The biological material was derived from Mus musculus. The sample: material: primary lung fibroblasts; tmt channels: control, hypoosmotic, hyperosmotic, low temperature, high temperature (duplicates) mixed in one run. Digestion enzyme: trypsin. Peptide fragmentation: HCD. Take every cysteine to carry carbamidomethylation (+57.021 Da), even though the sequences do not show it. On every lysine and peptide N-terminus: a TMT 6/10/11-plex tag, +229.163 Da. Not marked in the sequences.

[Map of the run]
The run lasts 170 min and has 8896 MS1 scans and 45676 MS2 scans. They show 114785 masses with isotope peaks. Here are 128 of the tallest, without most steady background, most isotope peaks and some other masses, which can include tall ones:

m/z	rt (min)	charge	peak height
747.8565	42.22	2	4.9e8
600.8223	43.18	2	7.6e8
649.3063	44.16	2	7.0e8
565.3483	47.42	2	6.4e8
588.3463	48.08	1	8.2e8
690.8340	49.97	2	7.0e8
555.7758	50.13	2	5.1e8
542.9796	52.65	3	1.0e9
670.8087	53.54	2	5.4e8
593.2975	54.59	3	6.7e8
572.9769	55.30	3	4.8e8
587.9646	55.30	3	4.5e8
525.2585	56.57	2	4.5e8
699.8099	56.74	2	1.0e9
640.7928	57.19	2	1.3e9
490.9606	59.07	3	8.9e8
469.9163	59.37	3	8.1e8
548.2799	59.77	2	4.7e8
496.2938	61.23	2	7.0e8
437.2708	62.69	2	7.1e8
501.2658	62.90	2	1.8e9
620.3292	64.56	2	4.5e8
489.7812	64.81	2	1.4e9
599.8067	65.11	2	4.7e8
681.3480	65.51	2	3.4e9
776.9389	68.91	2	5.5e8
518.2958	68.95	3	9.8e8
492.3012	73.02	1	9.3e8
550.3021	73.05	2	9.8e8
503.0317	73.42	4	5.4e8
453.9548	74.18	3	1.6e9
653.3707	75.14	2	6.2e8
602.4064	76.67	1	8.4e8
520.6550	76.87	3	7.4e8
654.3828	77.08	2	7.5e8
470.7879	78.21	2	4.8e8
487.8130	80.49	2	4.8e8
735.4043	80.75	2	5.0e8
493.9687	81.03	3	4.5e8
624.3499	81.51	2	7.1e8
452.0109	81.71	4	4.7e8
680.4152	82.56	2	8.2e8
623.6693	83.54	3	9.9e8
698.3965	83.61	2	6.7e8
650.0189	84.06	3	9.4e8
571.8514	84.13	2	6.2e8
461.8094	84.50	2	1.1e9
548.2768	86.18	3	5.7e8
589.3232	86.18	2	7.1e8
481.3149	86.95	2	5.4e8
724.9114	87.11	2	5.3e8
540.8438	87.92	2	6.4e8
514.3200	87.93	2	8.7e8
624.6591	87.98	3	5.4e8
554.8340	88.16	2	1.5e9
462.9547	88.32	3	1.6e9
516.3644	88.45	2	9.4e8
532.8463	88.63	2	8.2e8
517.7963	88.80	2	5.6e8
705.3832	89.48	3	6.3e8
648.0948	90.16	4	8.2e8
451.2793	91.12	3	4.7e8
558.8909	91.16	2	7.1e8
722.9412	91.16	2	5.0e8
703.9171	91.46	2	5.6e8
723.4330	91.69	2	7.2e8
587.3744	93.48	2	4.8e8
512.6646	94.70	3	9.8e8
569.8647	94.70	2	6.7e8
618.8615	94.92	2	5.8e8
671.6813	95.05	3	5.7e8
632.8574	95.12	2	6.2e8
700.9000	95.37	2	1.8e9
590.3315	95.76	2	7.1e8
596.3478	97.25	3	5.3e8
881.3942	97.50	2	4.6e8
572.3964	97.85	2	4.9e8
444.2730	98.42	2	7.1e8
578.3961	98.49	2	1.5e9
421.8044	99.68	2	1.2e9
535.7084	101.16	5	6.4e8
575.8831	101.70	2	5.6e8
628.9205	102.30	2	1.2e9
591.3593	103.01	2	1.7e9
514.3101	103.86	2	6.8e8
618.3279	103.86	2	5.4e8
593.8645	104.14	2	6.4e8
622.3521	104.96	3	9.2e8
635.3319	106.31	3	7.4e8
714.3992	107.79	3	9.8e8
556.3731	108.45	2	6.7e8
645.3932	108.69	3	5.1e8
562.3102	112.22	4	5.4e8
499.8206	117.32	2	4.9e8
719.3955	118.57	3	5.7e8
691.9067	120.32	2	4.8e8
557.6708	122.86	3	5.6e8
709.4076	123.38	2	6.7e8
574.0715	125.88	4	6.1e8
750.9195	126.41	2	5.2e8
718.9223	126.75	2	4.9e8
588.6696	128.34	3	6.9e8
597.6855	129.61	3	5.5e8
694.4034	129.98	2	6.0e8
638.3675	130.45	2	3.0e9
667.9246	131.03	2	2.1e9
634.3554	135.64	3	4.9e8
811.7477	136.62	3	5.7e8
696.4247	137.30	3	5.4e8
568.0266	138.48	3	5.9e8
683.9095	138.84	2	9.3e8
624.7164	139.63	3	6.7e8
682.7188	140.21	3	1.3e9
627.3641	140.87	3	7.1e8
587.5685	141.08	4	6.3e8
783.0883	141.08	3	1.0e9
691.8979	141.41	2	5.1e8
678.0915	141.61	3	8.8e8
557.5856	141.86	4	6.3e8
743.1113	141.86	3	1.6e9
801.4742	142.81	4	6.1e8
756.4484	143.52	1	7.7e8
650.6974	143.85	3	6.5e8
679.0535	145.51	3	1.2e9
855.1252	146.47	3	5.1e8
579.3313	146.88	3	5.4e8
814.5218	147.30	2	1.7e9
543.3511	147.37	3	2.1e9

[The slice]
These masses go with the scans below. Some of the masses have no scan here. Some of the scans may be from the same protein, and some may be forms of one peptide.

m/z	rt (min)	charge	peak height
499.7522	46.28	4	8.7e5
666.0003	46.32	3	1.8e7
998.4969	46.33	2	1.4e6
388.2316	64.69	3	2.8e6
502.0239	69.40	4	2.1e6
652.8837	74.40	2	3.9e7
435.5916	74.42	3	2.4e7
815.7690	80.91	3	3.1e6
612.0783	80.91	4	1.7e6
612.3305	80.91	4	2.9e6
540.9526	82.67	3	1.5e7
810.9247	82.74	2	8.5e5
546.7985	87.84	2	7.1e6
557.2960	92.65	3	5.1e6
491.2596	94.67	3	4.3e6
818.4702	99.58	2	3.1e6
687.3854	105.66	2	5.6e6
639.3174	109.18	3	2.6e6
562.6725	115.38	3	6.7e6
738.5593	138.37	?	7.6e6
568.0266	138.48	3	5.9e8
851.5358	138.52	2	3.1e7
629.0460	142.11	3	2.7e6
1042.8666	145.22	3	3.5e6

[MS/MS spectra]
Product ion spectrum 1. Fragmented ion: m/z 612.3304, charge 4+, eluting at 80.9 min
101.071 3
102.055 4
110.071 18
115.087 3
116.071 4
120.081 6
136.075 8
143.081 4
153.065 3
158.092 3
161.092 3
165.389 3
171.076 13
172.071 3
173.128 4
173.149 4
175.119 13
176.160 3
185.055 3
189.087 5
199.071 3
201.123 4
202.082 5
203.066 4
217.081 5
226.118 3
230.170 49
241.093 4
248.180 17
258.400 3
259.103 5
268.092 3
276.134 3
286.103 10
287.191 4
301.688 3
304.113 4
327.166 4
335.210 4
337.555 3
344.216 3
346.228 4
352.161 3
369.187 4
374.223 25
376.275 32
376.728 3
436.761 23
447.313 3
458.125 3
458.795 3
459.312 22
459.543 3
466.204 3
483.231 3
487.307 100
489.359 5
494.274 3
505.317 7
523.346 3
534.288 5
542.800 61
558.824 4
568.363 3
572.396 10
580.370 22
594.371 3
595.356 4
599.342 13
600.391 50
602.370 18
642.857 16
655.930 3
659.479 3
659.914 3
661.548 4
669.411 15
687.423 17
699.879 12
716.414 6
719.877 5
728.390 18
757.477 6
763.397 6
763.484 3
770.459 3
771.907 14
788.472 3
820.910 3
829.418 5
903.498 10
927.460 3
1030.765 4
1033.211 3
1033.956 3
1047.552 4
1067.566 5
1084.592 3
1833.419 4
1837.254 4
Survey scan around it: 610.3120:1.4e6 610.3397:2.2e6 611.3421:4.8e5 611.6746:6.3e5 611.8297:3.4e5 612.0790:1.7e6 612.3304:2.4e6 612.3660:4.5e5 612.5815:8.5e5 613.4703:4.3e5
Matches: {"GSLISTDSGNSLPDRNPEK selected as M+1": "almost certain, 99%"}
From: Dedicator of cytokinesis protein 9 (Dock9, Q8BIK4)
Annotated peaks: b(3) = 487.307; y(7)^2 = 542.800; b(4) = 600.391; intact tag = 230.170; y(1) = 376.275; b(2) = 374.223; y(5)^2 = 436.761; a(3) = 459.312; y(11)^2 = 728.390; y(3) = 602.370; b(5) = 687.423; y(9)^2 = 642.857; b(5)-H2O = 669.411; y(12)^2 = 771.907; y(8)^2 = 599.342; internal ST-H2O = 171.076; y(10)^2 = 699.879; b(7) = 903.498; a(4) = 572.396; internal STD-H2O = 286.103; y(2) = 505.317; y(4) = 716.414; y(12)-NH3^2 = 763.397; y(11)-NH3^2 = 719.877; internal TD = 217.081; y(7)-NH3^2 = 534.288; y(13)^2 = 829.418; internal SGN = 259.103; internal NS = 202.082; internal ST = 189.087; y(7)-NH3 = 1067.566; a(2) = 346.228; internal SGN-H2O = 241.093; internal DS = 203.066; internal STD = 304.113; internal SL-CO = 173.128; b(1) = 287.191; b(9) = 1047.552; internal SL = 201.123; imm. E = 102.055; internal PDR = 369.187; y(6)^2 = 494.274; b(6) = 788.472; y(13)-NH3^2 = 820.910; y(7) = 1084.592; internal GN = 172.071; y(3)^2 = 301.688; b(6)-H2O = 770.459; internal DS-H2O = 185.055; internal PDRN = 483.231; internal TD-H2O = 199.071; internal ST-CO = 161.092

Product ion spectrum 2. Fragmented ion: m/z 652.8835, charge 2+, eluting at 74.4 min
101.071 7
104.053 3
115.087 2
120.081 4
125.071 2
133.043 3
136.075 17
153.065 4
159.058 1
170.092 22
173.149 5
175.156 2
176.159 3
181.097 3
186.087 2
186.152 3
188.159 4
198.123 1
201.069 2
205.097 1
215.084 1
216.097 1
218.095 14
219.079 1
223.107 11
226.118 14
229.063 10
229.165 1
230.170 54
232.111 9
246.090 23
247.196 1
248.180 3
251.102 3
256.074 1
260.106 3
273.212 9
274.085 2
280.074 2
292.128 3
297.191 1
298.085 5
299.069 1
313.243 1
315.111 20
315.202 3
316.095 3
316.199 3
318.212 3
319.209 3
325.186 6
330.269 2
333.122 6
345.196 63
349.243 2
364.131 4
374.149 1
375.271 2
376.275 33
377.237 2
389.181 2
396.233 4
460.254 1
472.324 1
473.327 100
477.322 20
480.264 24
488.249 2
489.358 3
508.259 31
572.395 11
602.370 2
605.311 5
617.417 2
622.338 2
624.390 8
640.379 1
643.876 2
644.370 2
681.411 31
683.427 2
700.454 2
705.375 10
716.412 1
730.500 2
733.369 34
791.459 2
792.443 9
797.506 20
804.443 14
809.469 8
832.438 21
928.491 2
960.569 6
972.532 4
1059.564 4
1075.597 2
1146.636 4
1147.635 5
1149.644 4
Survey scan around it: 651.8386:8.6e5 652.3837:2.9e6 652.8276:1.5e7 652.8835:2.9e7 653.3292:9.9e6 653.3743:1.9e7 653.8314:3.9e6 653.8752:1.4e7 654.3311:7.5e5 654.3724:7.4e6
Matches: {"DYPQVPK": "almost certain, 99%"}
From: Protein O-glucosyltransferase 1 (Poglut1, Q8BYB9)
Annotated peaks: y(2) = 473.327; b(1) = 345.196; intact tag = 230.170; b(4) = 733.369; y(1) = 376.275; b(2) = 508.259; a(2) = 480.264; b(5) = 832.438; y(5) = 797.506; imm. Y = 136.075; internal PQ = 226.118; a(5) = 804.443; y(3) = 572.395; a(4) = 705.375; imm. Q = 101.071; internal PQV = 325.186; y(6) = 960.569; b(3) = 605.311; internal YPQ = 389.181; y(4) = 700.454; prec-NH3^2 = 644.370; y(4)-NH3 = 683.427; internal YPQV = 488.249; prec-H2O^2 = 643.876; internal PQ-CO = 198.123

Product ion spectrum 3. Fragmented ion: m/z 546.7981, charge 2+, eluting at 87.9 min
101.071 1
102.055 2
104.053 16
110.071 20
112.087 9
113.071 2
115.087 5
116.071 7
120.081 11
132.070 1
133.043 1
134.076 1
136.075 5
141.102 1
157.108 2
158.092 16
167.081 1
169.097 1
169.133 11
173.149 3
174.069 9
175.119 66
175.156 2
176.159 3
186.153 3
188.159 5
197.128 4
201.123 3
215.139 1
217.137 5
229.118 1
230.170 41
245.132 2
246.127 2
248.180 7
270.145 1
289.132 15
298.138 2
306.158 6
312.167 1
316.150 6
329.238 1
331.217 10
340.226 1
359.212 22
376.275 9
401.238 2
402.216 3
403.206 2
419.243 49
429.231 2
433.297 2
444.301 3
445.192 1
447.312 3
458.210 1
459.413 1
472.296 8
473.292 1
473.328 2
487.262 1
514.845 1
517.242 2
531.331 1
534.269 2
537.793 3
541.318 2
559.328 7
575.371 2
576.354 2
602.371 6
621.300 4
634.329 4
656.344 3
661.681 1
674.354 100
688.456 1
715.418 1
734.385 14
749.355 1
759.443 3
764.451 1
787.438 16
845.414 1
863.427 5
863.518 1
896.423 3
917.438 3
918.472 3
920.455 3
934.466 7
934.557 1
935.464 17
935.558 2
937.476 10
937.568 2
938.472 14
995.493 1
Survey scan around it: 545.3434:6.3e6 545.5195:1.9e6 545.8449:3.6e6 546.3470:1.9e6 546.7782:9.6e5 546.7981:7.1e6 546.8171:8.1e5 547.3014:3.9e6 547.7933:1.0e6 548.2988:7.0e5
Matches: {"ELSDIMR": "almost certain, 99%"}
From: Dedicator of cytokinesis protein 9 (Dock9, Q8BIK4)
Annotated peaks: b(4) = 674.354; y(1) = 175.119; y(3) = 419.243; intact tag = 230.170; b(1) = 359.212; y(1)-NH3 = 158.092; b(5) = 787.438; imm. M = 104.053; y(2)-NH3 = 289.132; y(6) = 734.385; a(1) = 331.217; imm. R-NH3 = 112.087; b(2) = 472.296; b(3) = 559.328; internal LSD = 316.150; y(2) = 306.158; internal IM-CO = 217.137; y(5) = 621.300; a(5) = 759.443; internal LS = 201.123; b(4)-H2O = 656.344; b(6) = 918.472; a(2) = 444.301; y(3)-NH3 = 402.216; prec-H2O^2 = 537.793; internal IM = 245.132; y(1)-H2O = 157.108; y(4) = 534.269; b(3)-H2O = 541.318; internal LSD-H2O = 298.138; imm. E = 102.055; internal LSDI = 429.231; y(4)-NH3 = 517.242; internal DI = 229.118; a(3) = 531.331

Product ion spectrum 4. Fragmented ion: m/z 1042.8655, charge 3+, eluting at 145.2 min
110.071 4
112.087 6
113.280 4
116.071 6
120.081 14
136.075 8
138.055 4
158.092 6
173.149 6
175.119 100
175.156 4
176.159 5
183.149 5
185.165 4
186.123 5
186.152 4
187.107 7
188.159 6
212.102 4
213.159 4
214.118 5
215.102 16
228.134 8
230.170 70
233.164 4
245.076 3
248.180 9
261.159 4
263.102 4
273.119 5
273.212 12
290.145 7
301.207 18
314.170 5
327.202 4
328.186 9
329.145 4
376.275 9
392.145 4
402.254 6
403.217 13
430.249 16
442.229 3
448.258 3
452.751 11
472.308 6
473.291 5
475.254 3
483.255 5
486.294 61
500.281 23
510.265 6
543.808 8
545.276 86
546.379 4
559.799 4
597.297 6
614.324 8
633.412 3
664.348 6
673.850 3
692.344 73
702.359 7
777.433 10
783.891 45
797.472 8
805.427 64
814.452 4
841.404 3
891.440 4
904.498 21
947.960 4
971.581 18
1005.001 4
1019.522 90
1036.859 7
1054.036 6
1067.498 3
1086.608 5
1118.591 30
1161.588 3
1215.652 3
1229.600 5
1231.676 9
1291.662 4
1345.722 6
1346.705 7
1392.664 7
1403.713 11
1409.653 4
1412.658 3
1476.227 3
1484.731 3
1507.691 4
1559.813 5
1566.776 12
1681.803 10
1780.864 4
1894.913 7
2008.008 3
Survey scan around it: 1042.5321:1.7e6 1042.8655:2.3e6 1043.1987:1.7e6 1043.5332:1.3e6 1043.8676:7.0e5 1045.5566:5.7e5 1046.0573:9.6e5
Matches: {"AEDFIVDVINVDYGMEDKNPIDR selected as M+1": "almost certain, 99%"}
From: Deoxynucleoside triphosphate triphosphohydrolase SAMHD1 (Samhd1, Q60710)
Annotated peaks: y(1) = 175.119; b(7) = 1019.522; b(3) = 545.276; b(4) = 692.344; intact tag = 230.170; b(5) = 805.427; y(6)^2 = 486.294; y(11)^2 = 783.891; b(8) = 1118.591; y(4) = 500.281; b(6) = 904.498; y(6) = 971.581; b(1) = 301.207; internal VD = 215.102; b(2) = 430.249; imm. F = 120.081; y(11) = 1566.776; a(1) = 273.212; y(10) = 1403.713; a(5) = 777.433; y(12) = 1681.803; b(9) = 1231.676; internal IVD = 328.186; y(7)^2 = 543.808; imm. Y = 136.075; y(5) = 614.324; internal IN = 228.134; internal VD-CO = 187.107; y(2) = 290.145; y(14) = 1894.913; y(10)^2 = 702.359; prec-NH3^3 = 1036.859; a(2) = 402.254; internal KN = 472.308; y(1)-NH3 = 158.092; y(5)-NH3 = 597.297; y(16)^2 = 1054.036; imm. R-NH3 = 112.087; a(4) = 664.348; b(10) = 1345.722; y(7) = 1086.608; internal DK = 473.291; internal NV-CO = 186.123; internal VDV = 314.170; b(12) = 1559.813; internal NV = 214.118; y(4)-NH3 = 483.255; y(2)-NH3 = 273.119; internal NVD = 329.145; y(14)^2 = 947.960; internal VIN = 327.202; y(13) = 1780.864; internal IV = 213.159; internal FI = 261.159; internal IV-CO = 185.165; internal DF = 263.102; internal NP = 212.102; internal EDF = 392.145; internal FI-CO = 233.164; y(12)^2 = 841.404; y(15) = 2008.008; y(8) = 1215.652; internal DVIN = 442.229; internal DFIV = 475.254; b(22)^2 = 1476.227; internal ED = 245.076; y(9)^2 = 673.850

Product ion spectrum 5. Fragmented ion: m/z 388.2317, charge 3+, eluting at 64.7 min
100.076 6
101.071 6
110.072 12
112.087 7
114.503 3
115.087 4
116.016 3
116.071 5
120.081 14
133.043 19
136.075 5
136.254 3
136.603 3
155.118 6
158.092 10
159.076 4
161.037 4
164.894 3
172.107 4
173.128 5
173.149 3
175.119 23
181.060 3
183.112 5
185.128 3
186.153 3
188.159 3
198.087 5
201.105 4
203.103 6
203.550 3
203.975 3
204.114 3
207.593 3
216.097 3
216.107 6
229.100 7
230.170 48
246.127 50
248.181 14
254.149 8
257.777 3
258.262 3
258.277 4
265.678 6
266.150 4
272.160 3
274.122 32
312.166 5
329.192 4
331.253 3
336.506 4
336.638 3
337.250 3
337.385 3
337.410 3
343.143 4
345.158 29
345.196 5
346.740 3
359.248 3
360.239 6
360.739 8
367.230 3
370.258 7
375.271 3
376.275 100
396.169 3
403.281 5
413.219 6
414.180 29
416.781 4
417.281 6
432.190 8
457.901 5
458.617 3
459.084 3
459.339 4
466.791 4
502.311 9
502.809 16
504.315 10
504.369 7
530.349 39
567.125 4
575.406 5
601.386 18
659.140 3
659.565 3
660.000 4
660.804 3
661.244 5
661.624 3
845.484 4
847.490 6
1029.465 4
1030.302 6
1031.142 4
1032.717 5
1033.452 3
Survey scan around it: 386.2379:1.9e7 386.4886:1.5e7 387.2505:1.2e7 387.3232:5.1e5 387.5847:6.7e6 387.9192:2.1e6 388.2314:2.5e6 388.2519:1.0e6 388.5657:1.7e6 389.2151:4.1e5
Matches: no confident match

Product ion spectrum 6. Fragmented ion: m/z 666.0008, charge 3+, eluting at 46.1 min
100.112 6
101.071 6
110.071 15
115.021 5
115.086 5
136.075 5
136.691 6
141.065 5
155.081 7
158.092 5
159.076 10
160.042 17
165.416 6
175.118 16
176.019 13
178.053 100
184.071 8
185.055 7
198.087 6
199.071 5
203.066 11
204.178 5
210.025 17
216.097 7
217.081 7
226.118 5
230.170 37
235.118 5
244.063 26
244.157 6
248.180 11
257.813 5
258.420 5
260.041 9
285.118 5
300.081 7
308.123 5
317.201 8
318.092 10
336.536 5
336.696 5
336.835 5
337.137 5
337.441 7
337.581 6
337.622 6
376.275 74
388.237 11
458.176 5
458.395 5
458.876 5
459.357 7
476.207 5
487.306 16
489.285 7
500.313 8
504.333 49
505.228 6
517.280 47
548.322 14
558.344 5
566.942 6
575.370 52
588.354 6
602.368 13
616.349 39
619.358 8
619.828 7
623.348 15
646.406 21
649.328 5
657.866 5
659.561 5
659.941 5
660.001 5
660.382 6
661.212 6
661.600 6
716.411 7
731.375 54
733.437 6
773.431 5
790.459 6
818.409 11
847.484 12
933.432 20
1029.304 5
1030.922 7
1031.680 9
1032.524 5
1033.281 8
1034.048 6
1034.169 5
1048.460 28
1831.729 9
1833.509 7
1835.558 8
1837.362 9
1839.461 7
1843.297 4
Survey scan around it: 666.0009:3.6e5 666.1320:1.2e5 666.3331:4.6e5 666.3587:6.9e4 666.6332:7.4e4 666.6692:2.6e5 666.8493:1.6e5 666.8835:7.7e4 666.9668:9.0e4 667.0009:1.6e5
Matches: {"SAEVDSDDTGGSAAQK": "almost certain, 99%"}
From: Kinesin-1 heavy chain (Kif5b, Q61768)
Annotated peaks: y(1) = 376.275; b(5) = 731.375; y(3) = 575.370; y(2) = 504.333; b(3) = 517.280; b(4) = 616.349; intact tag = 230.170; b(8) = 1048.460; y(4) = 646.406; b(7) = 933.432; y(2)-NH3 = 487.306; y(7) = 847.484; internal DS = 203.066; b(6) = 818.409; b(2) = 388.237; internal DSD = 318.092; internal TG = 159.076; b(1) = 317.201; y(5)-NH3 = 716.411; a(3) = 489.285; internal DSD-H2O = 300.081; internal DT = 217.081; internal DS-H2O = 185.055; internal TGG = 216.097; y(2)-NH3^2 = 244.157; a(4) = 588.354; y(6) = 790.459; y(5) = 733.437; imm. Q = 101.071; internal TGG-H2O = 198.087; prec-H2O^3 = 660.001; internal DT-H2O = 199.071; internal TG-H2O = 141.065; y(3)-NH3 = 558.344; y(6)-NH3 = 773.431

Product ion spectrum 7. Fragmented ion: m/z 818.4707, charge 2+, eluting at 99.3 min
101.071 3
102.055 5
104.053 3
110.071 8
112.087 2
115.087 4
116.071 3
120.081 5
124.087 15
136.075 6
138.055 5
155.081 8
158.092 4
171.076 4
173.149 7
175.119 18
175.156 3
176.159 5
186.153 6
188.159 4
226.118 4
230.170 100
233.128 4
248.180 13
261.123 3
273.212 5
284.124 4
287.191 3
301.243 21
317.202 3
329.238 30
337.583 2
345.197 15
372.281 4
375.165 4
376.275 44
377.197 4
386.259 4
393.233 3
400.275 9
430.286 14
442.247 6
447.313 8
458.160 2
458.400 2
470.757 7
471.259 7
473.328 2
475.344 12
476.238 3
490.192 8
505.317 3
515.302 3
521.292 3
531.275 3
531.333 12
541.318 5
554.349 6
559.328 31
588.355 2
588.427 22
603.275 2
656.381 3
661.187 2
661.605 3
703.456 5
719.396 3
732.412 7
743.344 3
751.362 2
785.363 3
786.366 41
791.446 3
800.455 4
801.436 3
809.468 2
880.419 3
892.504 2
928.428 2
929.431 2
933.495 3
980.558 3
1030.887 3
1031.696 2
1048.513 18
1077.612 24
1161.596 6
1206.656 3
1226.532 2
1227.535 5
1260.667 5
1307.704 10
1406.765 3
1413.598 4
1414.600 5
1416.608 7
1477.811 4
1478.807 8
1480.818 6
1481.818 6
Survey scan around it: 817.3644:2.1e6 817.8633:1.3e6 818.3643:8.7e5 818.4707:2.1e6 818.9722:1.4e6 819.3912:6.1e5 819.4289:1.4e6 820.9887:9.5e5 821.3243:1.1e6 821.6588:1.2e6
Matches: {"VTEPYNDLVK": "almost certain, 99%"}
From: Metal transporter CNNM4 (Cnnm4, Q69ZF7)
Annotated peaks: intact tag = 230.170; y(1) = 376.275; b(3) = 559.328; b(1) = 329.238; y(7) = 1077.612; y(3) = 588.427; a(1) = 301.243; b(7) = 1048.513; b(2) = 430.286; y(2) = 475.344; a(3) = 531.333; y(9) = 1307.704; internal PYND = 490.192; b(8) = 1161.596; imm. Y = 136.075; b(3)-H2O = 541.318; imm. E = 102.055; b(9) = 1260.667; y(4) = 703.456; internal PYN = 375.165; y(6) = 980.558; b(5)-H2O = 801.436; b(4) = 656.381; b(6) = 933.495; y(8) = 1206.656; prec-H2O^2 = 809.468; internal PYNDL = 603.275

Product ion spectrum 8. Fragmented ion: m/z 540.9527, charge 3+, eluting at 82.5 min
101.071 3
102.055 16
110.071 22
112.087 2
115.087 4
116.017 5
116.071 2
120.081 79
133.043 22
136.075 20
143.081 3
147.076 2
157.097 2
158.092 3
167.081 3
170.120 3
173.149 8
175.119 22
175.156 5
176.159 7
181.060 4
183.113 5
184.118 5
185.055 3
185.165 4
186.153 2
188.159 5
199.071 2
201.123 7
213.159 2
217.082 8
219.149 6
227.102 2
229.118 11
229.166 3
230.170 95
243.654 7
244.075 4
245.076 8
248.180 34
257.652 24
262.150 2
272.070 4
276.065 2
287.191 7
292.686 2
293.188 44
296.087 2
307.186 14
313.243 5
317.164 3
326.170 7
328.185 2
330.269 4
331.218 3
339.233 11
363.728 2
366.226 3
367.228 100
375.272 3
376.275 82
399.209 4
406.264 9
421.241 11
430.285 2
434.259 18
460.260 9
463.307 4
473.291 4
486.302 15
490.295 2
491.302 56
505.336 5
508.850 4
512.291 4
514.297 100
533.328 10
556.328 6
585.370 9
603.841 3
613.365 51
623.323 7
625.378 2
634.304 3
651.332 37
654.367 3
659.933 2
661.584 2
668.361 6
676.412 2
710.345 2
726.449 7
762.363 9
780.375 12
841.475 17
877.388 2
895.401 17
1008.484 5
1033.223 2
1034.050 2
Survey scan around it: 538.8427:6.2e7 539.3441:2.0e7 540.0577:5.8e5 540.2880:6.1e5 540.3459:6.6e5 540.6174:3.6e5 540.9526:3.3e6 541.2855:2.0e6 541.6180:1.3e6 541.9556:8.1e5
Matches: {"HFVLDECDK": "almost certain, 99%"}
From: ATP-dependent RNA helicase DDX39A (Ddx39a, Q8VDW0)
Annotated peaks: b(1) = 367.228; b(2) = 514.297; intact tag = 230.170; y(1) = 376.275; imm. F = 120.081; y(2) = 491.302; b(3) = 613.365; y(3) = 651.332; b(2)^2 = 257.652; imm. H = 110.071; imm. C(cam) = 133.043; b(5) = 841.475; y(5) = 895.401; imm. E = 102.055; a(2) = 486.302; b(3)^2 = 307.186; y(4) = 780.375; b(5)^2 = 421.241; internal LD = 229.118; a(1) = 339.233; y(4)-H2O = 762.363; a(3) = 585.370; internal DE = 245.076; internal DE-CO = 217.082; y(3)^2 = 326.170; b(4) = 726.449; internal LD-CO = 201.123; b(1)^2 = 184.118; y(6) = 1008.484; y(2)-H2O = 473.291; internal VL-CO = 185.165; y(3)-H2O^2 = 317.164; y(3)-NH3 = 634.304; internal VL = 213.159; internal VLD = 328.185; b(4)^2 = 363.728; y(5)-H2O = 877.388; internal CD = 276.065

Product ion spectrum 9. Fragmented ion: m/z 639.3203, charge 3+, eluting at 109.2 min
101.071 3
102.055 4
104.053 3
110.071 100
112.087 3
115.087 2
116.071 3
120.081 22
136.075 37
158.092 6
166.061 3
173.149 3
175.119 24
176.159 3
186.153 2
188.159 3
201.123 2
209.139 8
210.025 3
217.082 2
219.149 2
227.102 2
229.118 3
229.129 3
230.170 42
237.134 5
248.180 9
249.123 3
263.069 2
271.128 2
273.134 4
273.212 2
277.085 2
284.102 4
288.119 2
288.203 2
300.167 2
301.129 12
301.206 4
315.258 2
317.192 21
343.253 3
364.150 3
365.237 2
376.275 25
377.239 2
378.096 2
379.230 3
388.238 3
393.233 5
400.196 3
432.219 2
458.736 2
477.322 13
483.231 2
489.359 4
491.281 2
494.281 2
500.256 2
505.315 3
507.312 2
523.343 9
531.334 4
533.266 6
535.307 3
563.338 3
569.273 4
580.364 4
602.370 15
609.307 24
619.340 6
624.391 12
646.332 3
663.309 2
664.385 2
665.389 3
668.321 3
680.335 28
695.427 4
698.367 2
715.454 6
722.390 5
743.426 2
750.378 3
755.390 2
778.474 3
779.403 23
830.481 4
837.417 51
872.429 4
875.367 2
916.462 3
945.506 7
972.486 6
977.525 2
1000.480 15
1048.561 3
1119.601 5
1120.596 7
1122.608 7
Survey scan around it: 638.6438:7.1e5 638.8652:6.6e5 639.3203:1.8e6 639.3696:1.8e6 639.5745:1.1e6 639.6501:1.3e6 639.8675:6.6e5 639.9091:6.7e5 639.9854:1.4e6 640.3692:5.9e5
Matches: {"YTDIDYHVFTDAAR": "almost certain, 99%"}
From: GPI alpha-1,4-mannosyltransferase I, catalytic subunit (Pigm, Q8C2R7)
Annotated peaks: imm. H = 110.071; b(5) = 837.417; intact tag = 230.170; imm. Y = 136.075; y(6) = 680.335; y(1) = 175.119; b(3) = 609.307; y(7) = 779.403; imm. F = 120.081; y(3) = 317.192; b(6) = 1000.480; internal YH = 301.129; internal HV-CO = 209.139; a(6) = 972.486; y(5) = 533.266; y(1)-NH3 = 158.092; b(1) = 393.233; b(4) = 722.390; internal HV = 237.134; internal YH-CO = 273.134; b(7)^2 = 569.273; y(2)-NH3 = 229.129; internal FTD = 364.150; y(8) = 916.462; imm. R-NH3 = 112.087; internal DI = 229.118; internal YHV = 400.196; internal FT = 249.123; b(2) = 494.281; internal TD = 217.082; internal TDA = 288.119; y(4) = 432.219; y(8)^2 = 458.736; a(1) = 365.237; internal DI-CO = 201.123; y(3)-NH3 = 300.167; y(6)-NH3 = 663.309

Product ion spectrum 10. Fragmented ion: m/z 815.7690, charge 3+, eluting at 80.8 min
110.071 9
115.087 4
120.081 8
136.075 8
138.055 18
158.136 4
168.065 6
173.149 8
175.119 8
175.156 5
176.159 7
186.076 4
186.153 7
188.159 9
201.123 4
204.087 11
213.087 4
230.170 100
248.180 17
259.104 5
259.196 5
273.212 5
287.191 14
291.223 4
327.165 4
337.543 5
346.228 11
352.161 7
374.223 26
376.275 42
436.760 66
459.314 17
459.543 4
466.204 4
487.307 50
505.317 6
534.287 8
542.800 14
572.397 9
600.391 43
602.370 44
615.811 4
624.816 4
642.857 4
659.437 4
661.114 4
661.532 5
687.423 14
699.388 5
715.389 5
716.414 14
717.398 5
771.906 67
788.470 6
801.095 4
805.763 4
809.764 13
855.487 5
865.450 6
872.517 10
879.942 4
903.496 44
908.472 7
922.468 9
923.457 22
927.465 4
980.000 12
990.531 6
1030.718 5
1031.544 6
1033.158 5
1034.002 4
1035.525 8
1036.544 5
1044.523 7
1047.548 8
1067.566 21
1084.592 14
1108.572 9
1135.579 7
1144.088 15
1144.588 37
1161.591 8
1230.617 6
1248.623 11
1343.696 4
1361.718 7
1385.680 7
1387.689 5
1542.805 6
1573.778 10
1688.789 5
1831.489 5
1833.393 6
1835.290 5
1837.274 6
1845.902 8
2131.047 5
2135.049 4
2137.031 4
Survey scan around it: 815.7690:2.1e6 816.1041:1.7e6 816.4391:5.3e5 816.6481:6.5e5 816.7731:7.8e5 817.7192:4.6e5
Matches: {"GSLISTDSGNSLPDRNPEK": "almost certain, 99%"}
From: Dedicator of cytokinesis protein 9 (Dock9, Q8BIK4)
Annotated peaks: intact tag = 230.170; y(12)^2 = 771.906; y(5)^2 = 436.760; b(3) = 487.307; y(3) = 602.370; b(7) = 903.496; b(4) = 600.391; y(1) = 376.275; b(2) = 374.223; y(15)^2 = 923.457; y(7)-NH3 = 1067.566; a(3) = 459.314; y(4) = 716.414; b(5) = 687.423; b(1) = 287.191; y(7)^2 = 542.800; y(7) = 1084.592; prec-H2O^3 = 809.764; y(16)^2 = 980.000; a(2) = 346.228; b(11) = 1248.623; b(14) = 1573.778; y(5) = 872.517; b(16)^2 = 922.468; a(4) = 572.397; y(7)-NH3^2 = 534.287; y(15) = 1845.902; b(10) = 1161.591; b(9) = 1047.548; b(18)^2 = 1035.525; b(12) = 1361.718; b(11)-H2O = 1230.617; b(6) = 788.470; b(15)^2 = 865.450; b(8) = 990.531; y(2) = 505.317; y(12) = 1542.805; y(4)-NH3 = 699.388; y(5)-NH3 = 855.487; y(17)^2 = 1036.544; a(1) = 259.196; internal SGN = 259.104; b(12)-H2O = 1343.696; internal SL = 201.123; internal PD = 213.087; y(9)^2 = 642.857; y(14)^2 = 879.942

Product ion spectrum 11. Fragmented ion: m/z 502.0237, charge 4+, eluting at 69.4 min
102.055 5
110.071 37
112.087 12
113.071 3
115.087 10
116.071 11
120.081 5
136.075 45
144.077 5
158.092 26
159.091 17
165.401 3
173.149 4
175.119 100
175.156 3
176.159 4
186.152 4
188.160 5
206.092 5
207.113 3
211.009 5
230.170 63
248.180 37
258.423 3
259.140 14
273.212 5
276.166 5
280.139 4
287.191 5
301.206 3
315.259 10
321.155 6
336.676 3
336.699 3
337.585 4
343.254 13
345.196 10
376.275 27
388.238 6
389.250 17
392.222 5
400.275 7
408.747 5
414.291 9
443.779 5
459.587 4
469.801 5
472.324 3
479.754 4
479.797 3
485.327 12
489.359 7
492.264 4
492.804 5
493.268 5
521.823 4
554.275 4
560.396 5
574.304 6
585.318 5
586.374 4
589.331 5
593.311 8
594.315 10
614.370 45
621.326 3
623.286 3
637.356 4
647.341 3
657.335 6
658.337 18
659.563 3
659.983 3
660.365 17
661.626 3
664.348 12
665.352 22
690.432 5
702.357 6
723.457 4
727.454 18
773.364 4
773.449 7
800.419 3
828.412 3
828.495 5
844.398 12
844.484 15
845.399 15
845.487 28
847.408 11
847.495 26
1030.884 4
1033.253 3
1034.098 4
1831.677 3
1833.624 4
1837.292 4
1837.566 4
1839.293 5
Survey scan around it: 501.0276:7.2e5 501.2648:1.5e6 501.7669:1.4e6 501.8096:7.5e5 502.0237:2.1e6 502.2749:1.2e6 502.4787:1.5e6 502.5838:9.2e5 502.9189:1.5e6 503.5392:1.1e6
Matches: no peptide assigned

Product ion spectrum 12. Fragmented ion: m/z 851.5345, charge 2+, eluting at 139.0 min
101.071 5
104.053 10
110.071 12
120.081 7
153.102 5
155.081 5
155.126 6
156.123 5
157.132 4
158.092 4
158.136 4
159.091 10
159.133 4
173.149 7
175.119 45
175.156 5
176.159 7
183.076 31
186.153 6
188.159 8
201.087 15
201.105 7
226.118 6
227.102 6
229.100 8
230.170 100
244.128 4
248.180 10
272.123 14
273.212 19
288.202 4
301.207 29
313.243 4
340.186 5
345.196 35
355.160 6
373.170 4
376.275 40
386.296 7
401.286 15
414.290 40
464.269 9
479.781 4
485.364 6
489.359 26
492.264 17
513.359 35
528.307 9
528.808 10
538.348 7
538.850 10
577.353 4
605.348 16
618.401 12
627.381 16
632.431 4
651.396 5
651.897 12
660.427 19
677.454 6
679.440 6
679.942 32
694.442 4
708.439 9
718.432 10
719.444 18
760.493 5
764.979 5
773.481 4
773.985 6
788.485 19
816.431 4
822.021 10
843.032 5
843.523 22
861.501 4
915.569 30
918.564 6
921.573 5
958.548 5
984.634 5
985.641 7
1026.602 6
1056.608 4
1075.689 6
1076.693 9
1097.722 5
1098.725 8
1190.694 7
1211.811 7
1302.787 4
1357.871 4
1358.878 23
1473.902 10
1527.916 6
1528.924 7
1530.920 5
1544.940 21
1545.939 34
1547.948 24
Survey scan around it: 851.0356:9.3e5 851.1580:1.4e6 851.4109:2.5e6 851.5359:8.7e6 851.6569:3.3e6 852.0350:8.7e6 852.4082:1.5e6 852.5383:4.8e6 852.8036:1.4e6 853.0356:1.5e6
Matches: {"DFLLKPELLR": "almost certain, 99%"}
From: ATP-dependent RNA helicase DDX39A (Ddx39a, Q8VDW0) (or a close relative)
Annotated peaks: intact tag = 230.170; y(1) = 175.119; b(1) = 345.196; b(2) = 492.264; y(5) = 627.381; b(3) = 605.348; y(3) = 401.286; b(4) = 718.432; a(2) = 464.269; imm. F = 120.081; b(5)^2 = 538.348; y(9)^2 = 679.440; b(5) = 1075.689; y(6) = 984.634; b(7)^2 = 651.396; y(7) = 1097.722; a(3) = 577.353; y(2) = 288.202; y(9) = 1357.871; y(1)-NH3 = 158.092

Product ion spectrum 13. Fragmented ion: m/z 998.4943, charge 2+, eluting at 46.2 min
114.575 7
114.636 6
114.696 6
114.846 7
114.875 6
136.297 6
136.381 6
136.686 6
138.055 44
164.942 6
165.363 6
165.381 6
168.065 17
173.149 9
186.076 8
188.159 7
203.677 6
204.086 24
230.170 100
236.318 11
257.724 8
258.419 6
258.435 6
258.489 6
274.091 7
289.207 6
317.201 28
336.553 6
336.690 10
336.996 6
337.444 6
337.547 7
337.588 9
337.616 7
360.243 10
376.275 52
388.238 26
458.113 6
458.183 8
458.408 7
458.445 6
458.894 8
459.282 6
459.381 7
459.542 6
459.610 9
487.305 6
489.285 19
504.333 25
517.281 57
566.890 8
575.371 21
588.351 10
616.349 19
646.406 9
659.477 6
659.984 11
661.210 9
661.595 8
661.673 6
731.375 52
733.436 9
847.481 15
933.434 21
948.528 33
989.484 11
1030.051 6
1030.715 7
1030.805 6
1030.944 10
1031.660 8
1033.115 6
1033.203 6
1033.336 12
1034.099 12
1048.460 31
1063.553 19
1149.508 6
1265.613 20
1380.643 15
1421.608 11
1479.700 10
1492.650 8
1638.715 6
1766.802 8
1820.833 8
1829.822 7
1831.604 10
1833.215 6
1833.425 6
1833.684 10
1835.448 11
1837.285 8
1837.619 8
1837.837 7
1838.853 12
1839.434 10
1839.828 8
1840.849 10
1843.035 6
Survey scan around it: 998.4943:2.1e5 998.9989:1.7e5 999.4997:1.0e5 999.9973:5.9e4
The same neutral mass as scan 6, at another charge and at about the same time. Recurring here: scan 6's b(7), b(8), y(1), y(2), y(3), y(4), y(5) and y(7).
Matches: {"SAEVDSDDTGGSAAQK": "almost certain, 99%"}
From: Kinesin-1 heavy chain (Kif5b, Q61768)
Annotated peaks: intact tag = 230.170; b(3) = 517.281; y(1) = 376.275; b(5) = 731.375; y(8) = 948.528; b(8) = 1048.460; b(1) = 317.201; b(2) = 388.238; y(2) = 504.333; y(3) = 575.371; b(7) = 933.434; y(11) = 1265.613; y(9) = 1063.553; a(3) = 489.285; b(4) = 616.349; y(7) = 847.481; y(12) = 1380.643; b(13) = 1421.608; prec-H2O^2 = 989.484; a(4) = 588.351; a(2) = 360.243; y(13) = 1479.700; y(5) = 733.436; y(4) = 646.406; b(14) = 1492.650; a(1) = 289.207; y(2)-NH3 = 487.305; b(9) = 1149.508

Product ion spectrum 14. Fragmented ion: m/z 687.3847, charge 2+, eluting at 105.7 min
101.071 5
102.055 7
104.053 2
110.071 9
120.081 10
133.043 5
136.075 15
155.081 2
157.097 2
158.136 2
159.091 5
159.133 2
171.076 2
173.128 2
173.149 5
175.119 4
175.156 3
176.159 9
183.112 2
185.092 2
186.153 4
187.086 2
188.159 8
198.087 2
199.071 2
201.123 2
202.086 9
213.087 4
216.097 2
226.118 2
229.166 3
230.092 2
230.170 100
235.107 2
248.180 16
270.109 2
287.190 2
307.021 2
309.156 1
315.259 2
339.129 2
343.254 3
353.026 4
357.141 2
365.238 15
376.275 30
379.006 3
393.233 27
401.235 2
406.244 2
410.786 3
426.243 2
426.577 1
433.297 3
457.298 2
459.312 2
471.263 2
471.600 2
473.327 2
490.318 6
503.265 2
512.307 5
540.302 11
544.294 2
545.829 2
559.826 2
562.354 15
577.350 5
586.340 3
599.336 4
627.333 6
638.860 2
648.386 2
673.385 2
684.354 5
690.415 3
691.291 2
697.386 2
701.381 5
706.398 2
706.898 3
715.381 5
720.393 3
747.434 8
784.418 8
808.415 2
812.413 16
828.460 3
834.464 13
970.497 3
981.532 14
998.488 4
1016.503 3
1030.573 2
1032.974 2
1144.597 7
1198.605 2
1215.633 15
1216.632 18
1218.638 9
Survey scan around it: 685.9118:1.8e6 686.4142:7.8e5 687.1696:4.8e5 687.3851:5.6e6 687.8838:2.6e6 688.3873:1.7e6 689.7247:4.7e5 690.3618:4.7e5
Matches: {"YFSELEK": "more likely than not, 75%"}
From: Myb/SANT-like DNA-binding domain-containing protein 3 (Msantd3, Q9CR78), if the peptide is right
Annotated peaks: intact tag = 230.170; y(1) = 376.275; b(1) = 393.233; imm. Y = 136.075; a(1) = 365.238; y(6) = 981.532; y(5) = 834.464; b(2) = 540.302; imm. F = 120.081; y(4) = 747.434; imm. E = 102.055; b(3) = 627.333; a(2) = 512.307; a(3) = 599.336; b(6) = 998.488; a(6) = 970.497

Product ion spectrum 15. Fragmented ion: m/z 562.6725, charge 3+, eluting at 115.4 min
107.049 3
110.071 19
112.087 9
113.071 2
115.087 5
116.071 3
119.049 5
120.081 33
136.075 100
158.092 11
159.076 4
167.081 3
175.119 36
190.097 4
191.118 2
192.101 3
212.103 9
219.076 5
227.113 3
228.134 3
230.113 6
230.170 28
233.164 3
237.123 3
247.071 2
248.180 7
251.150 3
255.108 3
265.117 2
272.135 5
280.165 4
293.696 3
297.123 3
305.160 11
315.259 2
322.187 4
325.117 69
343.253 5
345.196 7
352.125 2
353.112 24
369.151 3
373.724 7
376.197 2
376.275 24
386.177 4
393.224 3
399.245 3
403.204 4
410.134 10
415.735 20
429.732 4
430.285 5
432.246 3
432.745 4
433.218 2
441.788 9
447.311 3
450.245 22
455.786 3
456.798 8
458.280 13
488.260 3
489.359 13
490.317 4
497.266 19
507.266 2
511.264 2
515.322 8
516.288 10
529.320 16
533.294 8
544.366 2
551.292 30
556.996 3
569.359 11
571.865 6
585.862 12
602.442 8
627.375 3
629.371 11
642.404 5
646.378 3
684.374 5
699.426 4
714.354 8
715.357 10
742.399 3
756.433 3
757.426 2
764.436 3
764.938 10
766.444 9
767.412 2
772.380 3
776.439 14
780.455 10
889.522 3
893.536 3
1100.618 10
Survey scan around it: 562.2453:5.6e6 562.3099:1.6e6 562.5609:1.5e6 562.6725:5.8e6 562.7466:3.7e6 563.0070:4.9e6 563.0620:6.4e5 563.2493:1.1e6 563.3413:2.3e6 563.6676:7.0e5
Matches: {"LSRPNIFILNNR": "almost certain, 99%"}
From: Mitofusin-2 (Mfn2, Q80U63)
Annotated peaks: y(1) = 175.119; imm. F = 120.081; intact tag = 230.170; b(7)^2 = 529.320; y(6) = 776.439; b(8)^2 = 585.862; y(1)-NH3 = 158.092; b(3)-NH3 = 569.359; y(5) = 629.371; y(4) = 516.288; y(9) = 1100.618; b(5)-NH3 = 780.455; imm. R-NH3 = 112.087; b(9)^2 = 642.404; b(1) = 343.253; b(2) = 430.285; y(2)-NH3 = 272.135; y(3) = 403.204; y(3)-NH3 = 386.177; b(10)^2 = 699.426; b(3)^2 = 293.696; b(6)^2 = 455.786; prec-NH3^3 = 556.996; b(5)^2 = 399.245; y(7) = 889.522; b(6)-NH3 = 893.536; a(1) = 315.259

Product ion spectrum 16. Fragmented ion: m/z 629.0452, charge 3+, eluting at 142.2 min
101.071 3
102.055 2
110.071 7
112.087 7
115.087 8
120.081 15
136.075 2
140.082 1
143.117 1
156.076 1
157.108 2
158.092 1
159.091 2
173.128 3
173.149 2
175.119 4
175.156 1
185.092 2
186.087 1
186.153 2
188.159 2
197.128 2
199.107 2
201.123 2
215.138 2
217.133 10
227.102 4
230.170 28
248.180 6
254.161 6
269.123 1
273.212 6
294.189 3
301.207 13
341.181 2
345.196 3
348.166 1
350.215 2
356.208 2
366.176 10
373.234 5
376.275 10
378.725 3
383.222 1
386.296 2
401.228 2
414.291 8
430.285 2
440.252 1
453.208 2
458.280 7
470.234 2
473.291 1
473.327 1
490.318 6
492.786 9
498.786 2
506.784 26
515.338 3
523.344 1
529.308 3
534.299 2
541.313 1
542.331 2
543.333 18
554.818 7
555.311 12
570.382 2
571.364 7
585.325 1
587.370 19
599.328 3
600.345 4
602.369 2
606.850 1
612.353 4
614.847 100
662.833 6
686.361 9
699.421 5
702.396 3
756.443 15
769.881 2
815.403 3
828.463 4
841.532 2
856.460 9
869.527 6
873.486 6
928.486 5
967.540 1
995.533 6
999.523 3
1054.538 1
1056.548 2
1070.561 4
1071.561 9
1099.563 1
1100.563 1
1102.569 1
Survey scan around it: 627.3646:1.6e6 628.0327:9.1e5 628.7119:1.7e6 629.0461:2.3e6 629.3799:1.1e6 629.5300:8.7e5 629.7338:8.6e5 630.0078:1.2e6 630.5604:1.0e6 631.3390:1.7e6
Matches: not identified

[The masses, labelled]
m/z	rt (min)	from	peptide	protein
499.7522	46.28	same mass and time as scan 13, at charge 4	SAEVDSDDTGGSAAQK	Kif5b
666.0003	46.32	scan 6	SAEVDSDDTGGSAAQK	Kif5b
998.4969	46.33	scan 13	SAEVDSDDTGGSAAQK	Kif5b
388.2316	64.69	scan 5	unassigned	-
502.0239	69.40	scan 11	unassigned	-
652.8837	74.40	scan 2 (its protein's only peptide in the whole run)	DYPQVPK	Poglut1 (rests on one peptide)
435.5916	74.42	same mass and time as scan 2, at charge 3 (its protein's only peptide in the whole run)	DYPQVPK	Poglut1 (rests on one peptide)
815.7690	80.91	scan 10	GSLISTDSGNSLPDRNPEK	Dock9
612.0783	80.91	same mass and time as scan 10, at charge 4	GSLISTDSGNSLPDRNPEK	Dock9
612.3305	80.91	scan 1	GSLISTDSGNSLPDRNPEK selected as M+1	Dock9
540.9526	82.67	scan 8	HFVLDECDK	Ddx39a
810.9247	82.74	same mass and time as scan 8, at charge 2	HFVLDECDK	Ddx39a
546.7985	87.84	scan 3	ELSDIMR	Dock9
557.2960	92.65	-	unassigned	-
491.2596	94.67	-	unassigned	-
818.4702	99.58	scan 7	VTEPYNDLVK	Cnnm4
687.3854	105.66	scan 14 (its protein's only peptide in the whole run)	YFSELEK (uncertain)	Msantd3, if the peptide is right (rests on one peptide)
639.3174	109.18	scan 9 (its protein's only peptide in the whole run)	YTDIDYHVFTDAAR	Pigm (rests on one peptide)
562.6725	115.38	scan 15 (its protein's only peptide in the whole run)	LSRPNIFILNNR	Mfn2 (rests on one peptide)
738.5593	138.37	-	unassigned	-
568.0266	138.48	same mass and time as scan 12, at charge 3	DFLLKPELLR	Ddx39a (or a close relative)
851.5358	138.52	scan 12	DFLLKPELLR	Ddx39a (or a close relative)
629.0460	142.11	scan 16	unassigned	-
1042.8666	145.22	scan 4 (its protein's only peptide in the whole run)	AEDFIVDVINVDYGMEDKNPIDR selected as M+1	Samhd1 (rests on one peptide)

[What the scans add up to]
- Scans 1, 3 and 10: 2 peptides of Dedicator of cytokinesis protein 9 (Dock9, Q8BIK4). These scans cover residues 1263-1281 and 2045-2051 of its 2055 residues.
- Scans 8 and 12: 2 peptides of ATP-dependent RNA helicase DDX39A (Ddx39a, Q8VDW0). These scans cover residues 48-57 and 191-199 of its 427 residues. 1 of the peptides could also come from a close relative.